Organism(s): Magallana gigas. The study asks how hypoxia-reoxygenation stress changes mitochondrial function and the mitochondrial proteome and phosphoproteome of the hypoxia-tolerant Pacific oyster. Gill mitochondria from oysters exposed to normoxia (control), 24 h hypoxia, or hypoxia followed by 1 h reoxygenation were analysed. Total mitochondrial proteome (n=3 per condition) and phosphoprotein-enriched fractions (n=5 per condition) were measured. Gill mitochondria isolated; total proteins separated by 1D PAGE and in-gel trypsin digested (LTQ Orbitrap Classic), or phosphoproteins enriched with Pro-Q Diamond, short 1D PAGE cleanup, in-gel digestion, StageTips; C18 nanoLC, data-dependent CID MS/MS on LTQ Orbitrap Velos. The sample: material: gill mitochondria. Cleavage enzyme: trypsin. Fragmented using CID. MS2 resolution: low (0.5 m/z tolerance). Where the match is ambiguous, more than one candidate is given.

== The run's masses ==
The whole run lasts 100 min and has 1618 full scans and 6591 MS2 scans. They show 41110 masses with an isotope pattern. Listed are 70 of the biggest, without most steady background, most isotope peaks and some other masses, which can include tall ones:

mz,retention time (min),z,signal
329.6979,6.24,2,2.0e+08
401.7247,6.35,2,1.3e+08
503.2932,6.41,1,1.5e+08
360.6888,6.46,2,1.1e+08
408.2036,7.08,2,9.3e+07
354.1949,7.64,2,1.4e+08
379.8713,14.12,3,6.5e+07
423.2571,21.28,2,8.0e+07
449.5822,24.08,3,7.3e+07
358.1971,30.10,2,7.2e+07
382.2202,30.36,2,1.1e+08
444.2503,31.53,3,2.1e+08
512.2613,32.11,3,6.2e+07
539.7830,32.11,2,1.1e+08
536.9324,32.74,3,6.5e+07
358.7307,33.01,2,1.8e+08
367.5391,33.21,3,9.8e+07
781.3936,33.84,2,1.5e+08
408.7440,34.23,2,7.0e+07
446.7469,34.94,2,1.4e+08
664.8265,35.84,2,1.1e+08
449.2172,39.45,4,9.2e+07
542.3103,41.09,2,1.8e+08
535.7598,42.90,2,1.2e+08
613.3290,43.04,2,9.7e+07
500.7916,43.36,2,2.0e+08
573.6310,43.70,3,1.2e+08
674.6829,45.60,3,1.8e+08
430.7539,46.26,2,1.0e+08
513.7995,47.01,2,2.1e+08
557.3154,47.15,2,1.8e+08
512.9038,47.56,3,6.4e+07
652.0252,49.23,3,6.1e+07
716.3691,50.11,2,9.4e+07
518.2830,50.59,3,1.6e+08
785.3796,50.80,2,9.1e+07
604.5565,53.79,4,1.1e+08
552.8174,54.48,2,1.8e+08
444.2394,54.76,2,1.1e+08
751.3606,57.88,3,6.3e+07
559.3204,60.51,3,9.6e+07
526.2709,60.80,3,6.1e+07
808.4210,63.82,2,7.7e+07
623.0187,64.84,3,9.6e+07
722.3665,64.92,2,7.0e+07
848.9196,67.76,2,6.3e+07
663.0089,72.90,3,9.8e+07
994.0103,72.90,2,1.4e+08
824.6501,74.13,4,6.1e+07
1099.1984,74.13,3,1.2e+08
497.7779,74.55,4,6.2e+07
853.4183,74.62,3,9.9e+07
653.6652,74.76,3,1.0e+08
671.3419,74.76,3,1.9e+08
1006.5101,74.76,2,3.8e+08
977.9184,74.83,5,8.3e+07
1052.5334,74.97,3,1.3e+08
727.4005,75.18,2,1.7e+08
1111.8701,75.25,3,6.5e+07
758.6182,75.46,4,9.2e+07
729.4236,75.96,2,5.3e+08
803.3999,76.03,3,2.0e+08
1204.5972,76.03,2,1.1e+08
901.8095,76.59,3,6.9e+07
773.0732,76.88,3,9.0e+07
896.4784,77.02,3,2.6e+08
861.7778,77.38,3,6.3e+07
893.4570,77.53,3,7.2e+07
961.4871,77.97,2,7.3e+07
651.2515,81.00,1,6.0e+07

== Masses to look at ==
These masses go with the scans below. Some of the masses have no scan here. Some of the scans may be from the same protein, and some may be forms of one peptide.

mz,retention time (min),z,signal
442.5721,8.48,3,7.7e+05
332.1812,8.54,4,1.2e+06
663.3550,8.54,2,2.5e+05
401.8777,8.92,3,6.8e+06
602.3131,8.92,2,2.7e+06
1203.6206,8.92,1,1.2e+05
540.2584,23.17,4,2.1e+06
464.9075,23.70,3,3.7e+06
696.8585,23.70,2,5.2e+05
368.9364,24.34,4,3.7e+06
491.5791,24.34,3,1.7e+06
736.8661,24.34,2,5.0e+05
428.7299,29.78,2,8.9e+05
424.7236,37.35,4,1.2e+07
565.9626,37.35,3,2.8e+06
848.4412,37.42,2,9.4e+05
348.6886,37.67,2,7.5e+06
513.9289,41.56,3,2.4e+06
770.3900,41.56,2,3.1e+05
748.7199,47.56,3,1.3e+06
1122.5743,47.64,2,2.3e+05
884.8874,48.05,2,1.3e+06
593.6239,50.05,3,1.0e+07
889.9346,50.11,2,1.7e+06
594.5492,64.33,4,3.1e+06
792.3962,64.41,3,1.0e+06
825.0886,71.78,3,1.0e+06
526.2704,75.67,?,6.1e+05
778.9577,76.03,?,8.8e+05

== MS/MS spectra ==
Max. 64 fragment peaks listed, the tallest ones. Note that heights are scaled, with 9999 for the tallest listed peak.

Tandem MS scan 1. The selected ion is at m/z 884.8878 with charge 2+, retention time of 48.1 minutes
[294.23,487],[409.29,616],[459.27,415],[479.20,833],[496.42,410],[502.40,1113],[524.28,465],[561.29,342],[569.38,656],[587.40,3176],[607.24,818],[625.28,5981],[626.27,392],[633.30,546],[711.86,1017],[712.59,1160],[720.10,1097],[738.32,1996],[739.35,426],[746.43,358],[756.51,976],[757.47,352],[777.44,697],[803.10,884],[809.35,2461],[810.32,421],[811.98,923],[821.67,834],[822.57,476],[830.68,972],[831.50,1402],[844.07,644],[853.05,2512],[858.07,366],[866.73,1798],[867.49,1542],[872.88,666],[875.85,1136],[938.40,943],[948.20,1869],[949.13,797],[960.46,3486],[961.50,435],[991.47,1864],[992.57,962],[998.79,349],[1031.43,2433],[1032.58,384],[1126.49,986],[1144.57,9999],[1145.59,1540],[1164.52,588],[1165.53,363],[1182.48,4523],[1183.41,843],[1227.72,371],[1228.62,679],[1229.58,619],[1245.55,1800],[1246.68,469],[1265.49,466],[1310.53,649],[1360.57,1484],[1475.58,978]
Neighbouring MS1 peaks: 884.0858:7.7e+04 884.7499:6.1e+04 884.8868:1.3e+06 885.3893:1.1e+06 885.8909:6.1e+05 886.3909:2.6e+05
What each peak is:
294.23 y2
409.29 y3
524.28 y4
625.28 y5
738.32 y6
809.35 y7
938.40 y8
1182.48 y10
1310.53 y11
720.10 y12++
777.44 y13++
459.27 b5
587.40 b6
831.50 b8
960.46 b9
1031.43 b10
1144.57 b11
1245.55 b12
1360.57 b13
1475.58 b14
811.98 b15++
607.24 y5-H2O
1164.52 y10-H2O
569.38 b6-H2O
1126.49 b11-H2O
1227.72 b12-H2O
1228.62 b12-NH3
875.85 prec-H2O++
626.27 y5 iso1
739.35 y6 iso1
810.32 y7 iso1
961.50 b9 iso1
1032.58 b10 iso1
1145.59 b11 iso1
1183.41 y10 iso1
1229.58 b12-NH3 iso1
1246.68 b12 iso1
Best hit: GGTDKQPFEAITDDM[+15.9949]Q, 99%

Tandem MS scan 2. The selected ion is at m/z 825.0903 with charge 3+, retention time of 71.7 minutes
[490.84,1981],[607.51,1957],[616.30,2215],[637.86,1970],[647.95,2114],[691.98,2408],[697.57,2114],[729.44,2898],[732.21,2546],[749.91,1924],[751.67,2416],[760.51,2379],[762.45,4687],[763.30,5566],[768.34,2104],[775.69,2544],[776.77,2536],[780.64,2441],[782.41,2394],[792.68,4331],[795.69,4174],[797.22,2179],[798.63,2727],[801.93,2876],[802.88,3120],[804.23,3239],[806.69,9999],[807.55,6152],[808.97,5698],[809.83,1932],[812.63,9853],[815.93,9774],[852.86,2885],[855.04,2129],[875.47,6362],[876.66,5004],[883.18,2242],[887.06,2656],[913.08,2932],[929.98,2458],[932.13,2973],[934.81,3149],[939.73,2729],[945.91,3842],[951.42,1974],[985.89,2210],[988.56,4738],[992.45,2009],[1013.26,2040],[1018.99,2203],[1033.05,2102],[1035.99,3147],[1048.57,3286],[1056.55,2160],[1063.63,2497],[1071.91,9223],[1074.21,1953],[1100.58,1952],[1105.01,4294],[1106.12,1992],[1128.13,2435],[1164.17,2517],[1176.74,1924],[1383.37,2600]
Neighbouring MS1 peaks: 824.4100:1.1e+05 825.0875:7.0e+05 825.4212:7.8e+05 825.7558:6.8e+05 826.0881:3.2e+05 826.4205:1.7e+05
What each peak is: nothing assigned
Best hit: unassigned

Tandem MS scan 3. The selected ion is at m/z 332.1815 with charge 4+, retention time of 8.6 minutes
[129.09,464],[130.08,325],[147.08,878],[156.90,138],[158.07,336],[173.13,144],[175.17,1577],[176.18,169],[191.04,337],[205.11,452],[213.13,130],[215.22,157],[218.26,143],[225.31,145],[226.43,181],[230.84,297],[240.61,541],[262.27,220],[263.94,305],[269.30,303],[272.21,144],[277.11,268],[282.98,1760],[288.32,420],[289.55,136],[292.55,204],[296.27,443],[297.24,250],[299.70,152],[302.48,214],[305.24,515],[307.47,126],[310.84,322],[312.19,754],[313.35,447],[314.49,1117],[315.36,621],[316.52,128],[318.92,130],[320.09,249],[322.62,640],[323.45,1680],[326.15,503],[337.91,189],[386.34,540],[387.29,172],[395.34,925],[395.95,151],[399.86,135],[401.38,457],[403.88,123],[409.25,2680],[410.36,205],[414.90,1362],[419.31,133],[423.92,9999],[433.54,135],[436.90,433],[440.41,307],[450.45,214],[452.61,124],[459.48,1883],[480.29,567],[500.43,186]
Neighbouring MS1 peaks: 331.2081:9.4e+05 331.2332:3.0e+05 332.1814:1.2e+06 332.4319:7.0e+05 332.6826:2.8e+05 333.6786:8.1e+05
What each peak is:
147.08 y1
395.34 y7++
423.92 y8++
282.98 y8+++
459.48 y9++
312.19 b3
409.25 b4
480.29 b5
414.90 y8-H2O++
410.36 b4 iso1
Best hit: PDVPAGDVDKGKK, 99%

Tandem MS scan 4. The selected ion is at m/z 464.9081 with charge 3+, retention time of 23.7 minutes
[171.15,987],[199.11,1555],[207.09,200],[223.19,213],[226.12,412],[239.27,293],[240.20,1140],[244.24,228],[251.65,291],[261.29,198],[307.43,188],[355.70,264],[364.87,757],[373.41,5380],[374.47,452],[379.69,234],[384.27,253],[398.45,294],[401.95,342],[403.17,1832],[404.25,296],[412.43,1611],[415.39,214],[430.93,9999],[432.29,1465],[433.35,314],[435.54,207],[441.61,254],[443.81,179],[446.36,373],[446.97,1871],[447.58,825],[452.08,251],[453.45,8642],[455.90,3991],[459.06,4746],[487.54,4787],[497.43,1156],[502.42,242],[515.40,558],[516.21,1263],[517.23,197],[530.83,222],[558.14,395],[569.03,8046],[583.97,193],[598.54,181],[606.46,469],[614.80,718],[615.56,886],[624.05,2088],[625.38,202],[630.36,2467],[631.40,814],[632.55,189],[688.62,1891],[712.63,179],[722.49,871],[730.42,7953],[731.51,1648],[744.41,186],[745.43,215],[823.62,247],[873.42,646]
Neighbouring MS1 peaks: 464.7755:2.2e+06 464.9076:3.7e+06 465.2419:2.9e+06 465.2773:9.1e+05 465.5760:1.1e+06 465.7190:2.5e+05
What each peak is:
502.42 y4
745.43 y6
373.41 y6++
430.93 y7++
487.54 y8++
569.03 y9++
446.36 b7++
240.20 b2-NH3
403.17 b3-NH3
516.21 b4-NH3
630.36 b5-H2O
873.42 b7-H2O
624.05 b10++ or y10-H2O++
459.06 prec-H2O+++
404.25 b3-NH3 iso1
517.23 b4-NH3 iso1
Best hit: QQYLDNEKINK, 99%

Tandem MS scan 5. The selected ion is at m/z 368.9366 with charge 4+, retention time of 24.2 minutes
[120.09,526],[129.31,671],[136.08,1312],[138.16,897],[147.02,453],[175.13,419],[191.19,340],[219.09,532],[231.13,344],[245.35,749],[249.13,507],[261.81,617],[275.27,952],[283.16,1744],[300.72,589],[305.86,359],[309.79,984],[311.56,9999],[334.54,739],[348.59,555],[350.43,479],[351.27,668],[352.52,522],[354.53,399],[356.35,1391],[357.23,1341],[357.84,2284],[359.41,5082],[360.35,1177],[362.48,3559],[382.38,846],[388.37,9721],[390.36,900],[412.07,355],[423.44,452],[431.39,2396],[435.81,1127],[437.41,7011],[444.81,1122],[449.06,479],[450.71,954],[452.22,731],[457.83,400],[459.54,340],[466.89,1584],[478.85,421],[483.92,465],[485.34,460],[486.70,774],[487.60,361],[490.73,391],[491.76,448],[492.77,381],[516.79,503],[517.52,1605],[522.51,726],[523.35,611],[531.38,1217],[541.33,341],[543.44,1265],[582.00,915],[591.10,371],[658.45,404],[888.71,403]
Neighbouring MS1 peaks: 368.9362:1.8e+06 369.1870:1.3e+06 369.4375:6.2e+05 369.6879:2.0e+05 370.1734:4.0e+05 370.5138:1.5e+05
What each peak is:
275.27 y2
138.16 y2++
390.36 y3
309.79 y5++
431.39 y7++
466.89 y8++
531.38 y9++
582.00 y10++
388.37 y10+++
437.41 y11+++
541.33 b4
283.16 a2
311.56 y8+++ or b2
120.09 imm F
136.08 imm Y
Best hit: YFTEAKDEVDKK, 99%

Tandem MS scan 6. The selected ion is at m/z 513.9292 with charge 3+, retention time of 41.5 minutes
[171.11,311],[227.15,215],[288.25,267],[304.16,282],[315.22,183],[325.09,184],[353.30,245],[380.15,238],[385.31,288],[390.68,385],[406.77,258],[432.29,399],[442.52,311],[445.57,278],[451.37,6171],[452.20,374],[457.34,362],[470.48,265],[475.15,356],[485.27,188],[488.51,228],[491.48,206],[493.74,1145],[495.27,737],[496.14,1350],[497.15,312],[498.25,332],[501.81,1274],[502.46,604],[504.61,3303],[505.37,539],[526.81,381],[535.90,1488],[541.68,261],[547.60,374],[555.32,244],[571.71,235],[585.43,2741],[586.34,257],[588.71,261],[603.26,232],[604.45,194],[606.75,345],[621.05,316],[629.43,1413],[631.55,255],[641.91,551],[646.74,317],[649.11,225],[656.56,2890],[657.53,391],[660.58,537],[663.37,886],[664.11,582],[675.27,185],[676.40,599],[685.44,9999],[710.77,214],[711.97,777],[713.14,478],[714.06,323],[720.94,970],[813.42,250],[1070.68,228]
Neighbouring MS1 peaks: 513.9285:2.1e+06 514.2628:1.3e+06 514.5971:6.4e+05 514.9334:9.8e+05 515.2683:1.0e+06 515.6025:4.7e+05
What each peak is:
498.25 y4
406.77 y7++
1070.68 y9
535.90 y9++
641.91 y11++
685.44 y12++
720.94 y13++
171.11 b2
451.37 y12-H2O+++
353.30 b4-H2O
585.43 y10++ or y5
Best hit: VASLVEEVQSAHDR, 99%

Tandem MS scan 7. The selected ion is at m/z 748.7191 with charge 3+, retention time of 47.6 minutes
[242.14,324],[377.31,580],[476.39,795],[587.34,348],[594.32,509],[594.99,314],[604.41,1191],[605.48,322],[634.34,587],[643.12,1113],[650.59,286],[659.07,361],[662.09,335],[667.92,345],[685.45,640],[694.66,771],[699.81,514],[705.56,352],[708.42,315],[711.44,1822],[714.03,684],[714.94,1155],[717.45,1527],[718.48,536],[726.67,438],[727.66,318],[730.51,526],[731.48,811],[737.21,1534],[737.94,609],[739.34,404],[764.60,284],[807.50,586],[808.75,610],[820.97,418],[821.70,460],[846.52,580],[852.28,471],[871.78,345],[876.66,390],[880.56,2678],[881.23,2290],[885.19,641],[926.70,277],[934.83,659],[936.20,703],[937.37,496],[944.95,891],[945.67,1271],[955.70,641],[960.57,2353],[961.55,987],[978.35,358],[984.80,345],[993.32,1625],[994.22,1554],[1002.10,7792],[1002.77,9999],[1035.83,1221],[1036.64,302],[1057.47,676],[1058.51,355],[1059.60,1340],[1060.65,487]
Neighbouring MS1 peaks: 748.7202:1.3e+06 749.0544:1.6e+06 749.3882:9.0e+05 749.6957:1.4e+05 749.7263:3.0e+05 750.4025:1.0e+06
What each peak is:
377.31 y3
476.39 y4
604.41 y5
717.45 y6
846.52 y7
960.57 y8
1059.60 y9
659.07 y11++
880.56 y16++
944.95 y17++
1002.10 y18++
711.44 y19+++
643.12 b12++
764.60 b14++
820.97 b15++
885.19 b16++
1035.83 b19++
605.48 y5 iso1
718.48 y6 iso1
961.55 y8 iso1
1060.65 y9 iso1
Best hit: LKNEGSDLAEKVNELQVSDR, 99%

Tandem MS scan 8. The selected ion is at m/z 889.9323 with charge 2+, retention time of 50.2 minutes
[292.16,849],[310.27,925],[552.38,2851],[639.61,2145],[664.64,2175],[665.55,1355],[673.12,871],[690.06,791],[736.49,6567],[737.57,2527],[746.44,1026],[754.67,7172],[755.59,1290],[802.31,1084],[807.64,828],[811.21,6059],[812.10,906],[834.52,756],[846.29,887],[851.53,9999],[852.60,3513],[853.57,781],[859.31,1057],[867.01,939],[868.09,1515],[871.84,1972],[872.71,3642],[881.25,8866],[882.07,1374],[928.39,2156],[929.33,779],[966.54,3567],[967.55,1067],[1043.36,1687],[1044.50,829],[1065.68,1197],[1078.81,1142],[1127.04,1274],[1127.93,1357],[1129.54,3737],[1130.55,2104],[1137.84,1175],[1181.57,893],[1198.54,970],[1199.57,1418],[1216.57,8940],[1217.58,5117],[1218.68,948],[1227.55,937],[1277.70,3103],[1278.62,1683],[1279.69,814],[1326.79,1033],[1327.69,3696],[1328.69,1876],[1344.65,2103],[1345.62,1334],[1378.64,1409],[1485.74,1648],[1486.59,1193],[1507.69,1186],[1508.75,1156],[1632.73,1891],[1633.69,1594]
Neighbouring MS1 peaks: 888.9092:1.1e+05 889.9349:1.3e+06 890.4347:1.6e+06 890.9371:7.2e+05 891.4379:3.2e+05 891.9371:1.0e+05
What each peak is:
310.27 y2
552.38 y4
736.49 y6
851.53 y7
966.54 y8
1129.54 y9
1216.57 y10
1344.65 y11
673.12 y11++
1507.69 y12
754.67 y12++
811.21 y13++
928.39 b8
1043.36 b9
1227.55 b11
1632.73 b14
292.16 y2-H2O
834.52 y7-NH3
1198.54 y10-H2O
1199.57 y10-NH3 or a11
881.25 prec-H2O++
737.57 y6 iso1
852.60 y7 iso1
929.33 b8 iso1
967.55 y8 iso1
1044.50 b9 iso1
1130.55 y9 iso1
1217.58 y10 iso1
1345.62 y11 iso1
1508.75 y12 iso1
1633.69 b14 iso1
Best hit: SALYQSYDDAINKYK, 99%

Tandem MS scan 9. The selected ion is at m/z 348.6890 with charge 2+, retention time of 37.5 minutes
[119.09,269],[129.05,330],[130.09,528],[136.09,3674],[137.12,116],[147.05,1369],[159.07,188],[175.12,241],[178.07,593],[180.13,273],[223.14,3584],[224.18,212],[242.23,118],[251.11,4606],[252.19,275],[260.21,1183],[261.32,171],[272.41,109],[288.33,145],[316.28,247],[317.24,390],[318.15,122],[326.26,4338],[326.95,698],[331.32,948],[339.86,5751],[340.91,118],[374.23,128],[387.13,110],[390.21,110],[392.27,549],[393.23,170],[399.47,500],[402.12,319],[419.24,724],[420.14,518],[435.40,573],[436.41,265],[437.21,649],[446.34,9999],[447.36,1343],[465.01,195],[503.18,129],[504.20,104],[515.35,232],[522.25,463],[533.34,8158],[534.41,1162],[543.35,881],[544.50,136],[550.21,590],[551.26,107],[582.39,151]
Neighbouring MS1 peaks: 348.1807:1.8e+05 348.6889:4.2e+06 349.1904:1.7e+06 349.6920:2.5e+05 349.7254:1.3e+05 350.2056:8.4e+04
What each peak is: nothing assigned
Best hit: no reliable match

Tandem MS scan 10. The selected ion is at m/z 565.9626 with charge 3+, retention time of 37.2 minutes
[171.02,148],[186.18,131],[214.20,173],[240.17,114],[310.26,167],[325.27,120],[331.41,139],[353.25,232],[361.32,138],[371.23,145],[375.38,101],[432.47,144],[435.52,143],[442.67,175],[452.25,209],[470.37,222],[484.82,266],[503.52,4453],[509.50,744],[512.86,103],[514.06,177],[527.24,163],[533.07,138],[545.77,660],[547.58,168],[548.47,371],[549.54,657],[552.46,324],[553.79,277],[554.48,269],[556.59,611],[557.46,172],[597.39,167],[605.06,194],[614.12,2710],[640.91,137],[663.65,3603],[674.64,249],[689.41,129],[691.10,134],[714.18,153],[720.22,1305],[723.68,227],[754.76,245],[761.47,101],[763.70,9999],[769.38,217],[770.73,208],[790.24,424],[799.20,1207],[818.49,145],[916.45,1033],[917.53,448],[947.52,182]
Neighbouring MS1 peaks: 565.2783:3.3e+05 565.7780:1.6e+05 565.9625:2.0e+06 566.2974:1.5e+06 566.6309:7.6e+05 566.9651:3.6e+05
Compared with scan 6, this peptide measures about 156.10 Da heavier. Shifted by that mass, divided by the ion's charge: scan 6's y7++ to 484.82 (y8++ here), y9++ to 614.12 (y10++ here), y11++ to 720.22 (y12++ here), y12++ to 763.70 (y13++ here), y13++ to 799.20 (y14++ here).
What each peak is:
484.82 y8++
549.54 y9++
614.12 y10++
663.65 y11++
720.22 y12++
763.70 y13++
509.50 y13+++
799.20 y14++
470.37 b5
503.52 y13-H2O+++
353.25 b4-H2O
452.25 b5-H2O
548.47 b11-H2O++
Best hit: VASLVEEVQSAHDRR, 99%

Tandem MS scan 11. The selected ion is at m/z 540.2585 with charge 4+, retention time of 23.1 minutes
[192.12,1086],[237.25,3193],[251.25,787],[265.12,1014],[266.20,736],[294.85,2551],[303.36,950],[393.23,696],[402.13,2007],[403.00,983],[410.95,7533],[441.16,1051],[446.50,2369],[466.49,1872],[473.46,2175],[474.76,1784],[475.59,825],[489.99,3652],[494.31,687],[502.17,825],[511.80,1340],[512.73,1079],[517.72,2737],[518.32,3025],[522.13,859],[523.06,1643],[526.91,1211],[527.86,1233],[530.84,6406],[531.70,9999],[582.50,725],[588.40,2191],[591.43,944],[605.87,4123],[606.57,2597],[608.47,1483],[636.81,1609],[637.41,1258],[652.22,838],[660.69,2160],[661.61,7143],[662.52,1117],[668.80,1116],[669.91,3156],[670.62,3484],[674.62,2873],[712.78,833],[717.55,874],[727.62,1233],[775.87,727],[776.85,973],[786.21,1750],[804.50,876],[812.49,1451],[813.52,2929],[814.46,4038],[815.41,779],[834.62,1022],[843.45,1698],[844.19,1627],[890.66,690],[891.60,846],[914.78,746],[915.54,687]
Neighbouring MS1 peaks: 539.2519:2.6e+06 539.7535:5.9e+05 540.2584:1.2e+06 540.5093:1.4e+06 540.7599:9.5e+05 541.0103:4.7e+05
What each peak is:
303.36 y2
473.46 y4
237.25 y4++
588.40 y5
294.85 y5++
717.55 y6
804.50 y7
891.60 y8
489.99 y9++
605.87 y11++
669.91 y12++
727.62 y13++
775.87 y14++
890.66 y16++
636.81 y17+++
674.62 y18+++
251.25 b2
494.31 b4
608.47 b5
410.95 b7++
474.76 b8++
843.45 b15++
Best hit: HLKDNPDQMTSSSEDGIKR, 99%

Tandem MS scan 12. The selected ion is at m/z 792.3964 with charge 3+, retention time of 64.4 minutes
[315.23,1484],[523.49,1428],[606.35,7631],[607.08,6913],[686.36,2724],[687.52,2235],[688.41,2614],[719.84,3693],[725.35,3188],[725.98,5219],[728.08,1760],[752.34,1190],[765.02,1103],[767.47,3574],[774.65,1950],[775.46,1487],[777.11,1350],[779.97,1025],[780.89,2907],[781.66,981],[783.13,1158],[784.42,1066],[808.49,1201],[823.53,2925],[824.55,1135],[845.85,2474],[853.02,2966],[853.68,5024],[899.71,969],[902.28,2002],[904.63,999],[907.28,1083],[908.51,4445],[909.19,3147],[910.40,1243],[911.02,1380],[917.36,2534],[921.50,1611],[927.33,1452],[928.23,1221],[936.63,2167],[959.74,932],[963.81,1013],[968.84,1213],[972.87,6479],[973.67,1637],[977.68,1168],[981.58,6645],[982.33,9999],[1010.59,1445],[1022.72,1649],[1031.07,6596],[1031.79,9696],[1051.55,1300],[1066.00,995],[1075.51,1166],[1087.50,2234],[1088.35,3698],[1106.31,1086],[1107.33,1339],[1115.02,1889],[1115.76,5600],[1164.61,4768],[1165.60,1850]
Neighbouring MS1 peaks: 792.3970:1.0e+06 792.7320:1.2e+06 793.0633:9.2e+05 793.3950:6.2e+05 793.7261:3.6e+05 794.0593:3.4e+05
What each peak is:
686.36 y5
823.53 y6
936.63 y7
606.35 y9++
728.08 y11++
784.42 y12++
853.02 y13++
917.36 y14++
981.58 y15++
1031.07 y16++
1087.50 y17++
725.35 y17+++
315.23 b3
808.49 b7
921.50 b8
1164.61 b10
777.11 b13++
845.85 b14++
927.33 b15++
977.68 b16++
1115.02 b18++
1106.31 b18-H2O++
523.49 y4 or y12+++
824.55 y6 iso1
1165.60 b10 iso1
Best hit: SNLVEQHIQDFQLHYTFQK, 99%

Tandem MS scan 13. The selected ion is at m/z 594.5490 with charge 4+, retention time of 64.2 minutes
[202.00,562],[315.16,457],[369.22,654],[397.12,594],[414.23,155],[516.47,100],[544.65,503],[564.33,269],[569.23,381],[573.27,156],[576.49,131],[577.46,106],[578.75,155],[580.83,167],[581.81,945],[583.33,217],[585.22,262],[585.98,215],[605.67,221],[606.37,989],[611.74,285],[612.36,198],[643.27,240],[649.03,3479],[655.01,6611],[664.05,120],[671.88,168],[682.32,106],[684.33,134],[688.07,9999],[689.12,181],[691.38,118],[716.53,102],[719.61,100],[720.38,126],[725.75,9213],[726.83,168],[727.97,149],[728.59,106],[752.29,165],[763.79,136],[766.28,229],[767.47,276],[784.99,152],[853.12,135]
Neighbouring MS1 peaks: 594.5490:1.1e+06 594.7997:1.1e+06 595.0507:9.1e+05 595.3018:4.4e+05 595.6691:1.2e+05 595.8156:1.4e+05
The same neutral mass as scan 12, at another charge and at about the same time. Shared peaks include that scan's b3, y9++ and y17+++.
What each peak is:
606.37 y9++
569.23 y13+++
611.74 y14+++
688.07 y16+++
725.75 y17+++
202.00 b2
315.16 b3
397.12 b4-NH3
643.27 a6
655.01 y15+++ or y10-H2O++
Best hit: SNLVEQHIQDFQLHYTFQK, 99%

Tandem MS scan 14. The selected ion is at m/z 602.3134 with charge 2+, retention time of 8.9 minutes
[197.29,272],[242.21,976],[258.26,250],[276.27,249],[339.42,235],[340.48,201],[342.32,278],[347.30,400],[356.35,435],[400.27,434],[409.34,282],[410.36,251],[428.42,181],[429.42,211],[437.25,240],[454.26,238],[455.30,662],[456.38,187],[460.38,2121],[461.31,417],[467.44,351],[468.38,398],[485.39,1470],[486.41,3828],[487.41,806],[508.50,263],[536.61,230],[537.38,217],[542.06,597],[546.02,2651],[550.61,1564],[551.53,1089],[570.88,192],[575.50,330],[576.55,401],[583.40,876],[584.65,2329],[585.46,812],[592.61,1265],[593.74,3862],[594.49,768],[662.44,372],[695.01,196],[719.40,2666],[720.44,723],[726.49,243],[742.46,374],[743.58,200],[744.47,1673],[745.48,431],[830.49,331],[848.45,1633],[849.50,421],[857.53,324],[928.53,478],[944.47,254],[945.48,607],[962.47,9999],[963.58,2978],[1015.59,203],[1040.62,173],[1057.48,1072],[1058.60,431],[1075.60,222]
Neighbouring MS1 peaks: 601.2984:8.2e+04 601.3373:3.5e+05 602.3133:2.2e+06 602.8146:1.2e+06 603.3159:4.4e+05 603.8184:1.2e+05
What each peak is:
276.27 y2
347.30 y3
460.38 y4
575.50 y5
662.44 y6
719.40 y7
848.45 y8
962.47 y9
546.02 y10++
242.21 b2
356.35 b3
485.39 b4
744.47 b7
857.53 b8
928.53 b9
1057.48 b10
258.26 y2-H2O
830.49 y8-H2O
944.47 y9-H2O
945.48 y9-NH3
467.44 b4-H2O
468.38 b4-NH3
726.49 b7-H2O
1040.62 b10-NH3
593.74 prec-H2O++
461.31 y4 iso1
720.44 y7 iso1
745.48 b7 iso1
849.50 y8 iso1
963.58 y9 iso1
1058.60 b10 iso1
Best hit: LKNEGSDLAEK, 99%

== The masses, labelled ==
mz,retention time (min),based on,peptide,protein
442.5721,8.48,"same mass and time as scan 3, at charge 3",PDVPAGDVDKGKK,Cytochrome c domain-containing protein (A0A8W8MEF6)
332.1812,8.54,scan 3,PDVPAGDVDKGKK,Cytochrome c domain-containing protein (A0A8W8MEF6)
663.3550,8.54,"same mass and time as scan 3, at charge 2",PDVPAGDVDKGKK,Cytochrome c domain-containing protein (A0A8W8MEF6)
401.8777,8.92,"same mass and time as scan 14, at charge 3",LKNEGSDLAEK,Dolichyl-diphosphooligosaccharide--protein glycosyltransferase subunit 1 (A0A8W8LRU3)
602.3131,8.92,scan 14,LKNEGSDLAEK,Dolichyl-diphosphooligosaccharide--protein glycosyltransferase subunit 1 (A0A8W8LRU3)
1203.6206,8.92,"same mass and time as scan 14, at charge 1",LKNEGSDLAEK,Dolichyl-diphosphooligosaccharide--protein glycosyltransferase subunit 1 (A0A8W8LRU3)
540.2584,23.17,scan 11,HLKDNPDQMTSSSEDGIKR,Uncharacterized protein (A0A8W8IL47)
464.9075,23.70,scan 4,QQYLDNEKINK,Dolichyl-diphosphooligosaccharide--protein glycosyltransferase subunit 1 (A0A8W8LRU3)
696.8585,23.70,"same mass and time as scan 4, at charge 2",QQYLDNEKINK,Dolichyl-diphosphooligosaccharide--protein glycosyltransferase subunit 1 (A0A8W8LRU3)
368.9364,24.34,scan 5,YFTEAKDEVDKK,Uncharacterized protein (A0A8W8IL47)
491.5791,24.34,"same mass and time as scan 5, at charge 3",YFTEAKDEVDKK,Uncharacterized protein (A0A8W8IL47)
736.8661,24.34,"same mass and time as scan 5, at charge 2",YFTEAKDEVDKK,Uncharacterized protein (A0A8W8IL47)
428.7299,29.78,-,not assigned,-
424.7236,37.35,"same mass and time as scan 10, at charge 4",VASLVEEVQSAHDRR,Dolichyl-diphosphooligosaccharide--protein glycosyltransferase subunit 1 (A0A8W8LRU3)
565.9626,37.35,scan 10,VASLVEEVQSAHDRR,Dolichyl-diphosphooligosaccharide--protein glycosyltransferase subunit 1 (A0A8W8LRU3)
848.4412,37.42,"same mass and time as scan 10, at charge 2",VASLVEEVQSAHDRR,Dolichyl-diphosphooligosaccharide--protein glycosyltransferase subunit 1 (A0A8W8LRU3)
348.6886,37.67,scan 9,not assigned,-
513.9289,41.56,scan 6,VASLVEEVQSAHDR,Dolichyl-diphosphooligosaccharide--protein glycosyltransferase subunit 1 (A0A8W8LRU3)
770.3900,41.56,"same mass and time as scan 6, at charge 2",VASLVEEVQSAHDR,Dolichyl-diphosphooligosaccharide--protein glycosyltransferase subunit 1 (A0A8W8LRU3)
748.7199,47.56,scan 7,LKNEGSDLAEKVNELQVSDR,Dolichyl-diphosphooligosaccharide--protein glycosyltransferase subunit 1 (A0A8W8LRU3)
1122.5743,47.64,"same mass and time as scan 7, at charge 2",LKNEGSDLAEKVNELQVSDR,Dolichyl-diphosphooligosaccharide--protein glycosyltransferase subunit 1 (A0A8W8LRU3)
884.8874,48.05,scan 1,GGTDKQPFEAITDDM[+15.9949]Q,Uncharacterized protein (A0A8W8IL47)
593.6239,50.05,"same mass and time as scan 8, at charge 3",SALYQSYDDAINKYK,Dolichyl-diphosphooligosaccharide--protein glycosyltransferase subunit 1 (A0A8W8LRU3)
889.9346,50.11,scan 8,SALYQSYDDAINKYK,Dolichyl-diphosphooligosaccharide--protein glycosyltransferase subunit 1 (A0A8W8LRU3)
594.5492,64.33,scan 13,SNLVEQHIQDFQLHYTFQK,Dolichyl-diphosphooligosaccharide--protein glycosyltransferase subunit 1 (A0A8W8LRU3)
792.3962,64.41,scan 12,SNLVEQHIQDFQLHYTFQK,Dolichyl-diphosphooligosaccharide--protein glycosyltransferase subunit 1 (A0A8W8LRU3)
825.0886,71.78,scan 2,not assigned,-
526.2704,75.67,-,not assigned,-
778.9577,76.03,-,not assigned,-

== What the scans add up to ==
- Scans 1, 5 and 11: 3 peptides of Uncharacterized protein (A0A8W8IL47, Magallana gigas). These scans cover residues 279-290, 294-312 and 465-480 of its 480 residues.
- Scans 4, 6, 7, 8, 10, 12, 13 and 14: 7 peptides of Dolichyl-diphosphooligosaccharide--protein glycosyltransferase subunit 1 (A0A8W8LRU3, Magallana gigas). These scans cover residues 408-426, 469-498, 531-550 and 574-584 of its 602 residues.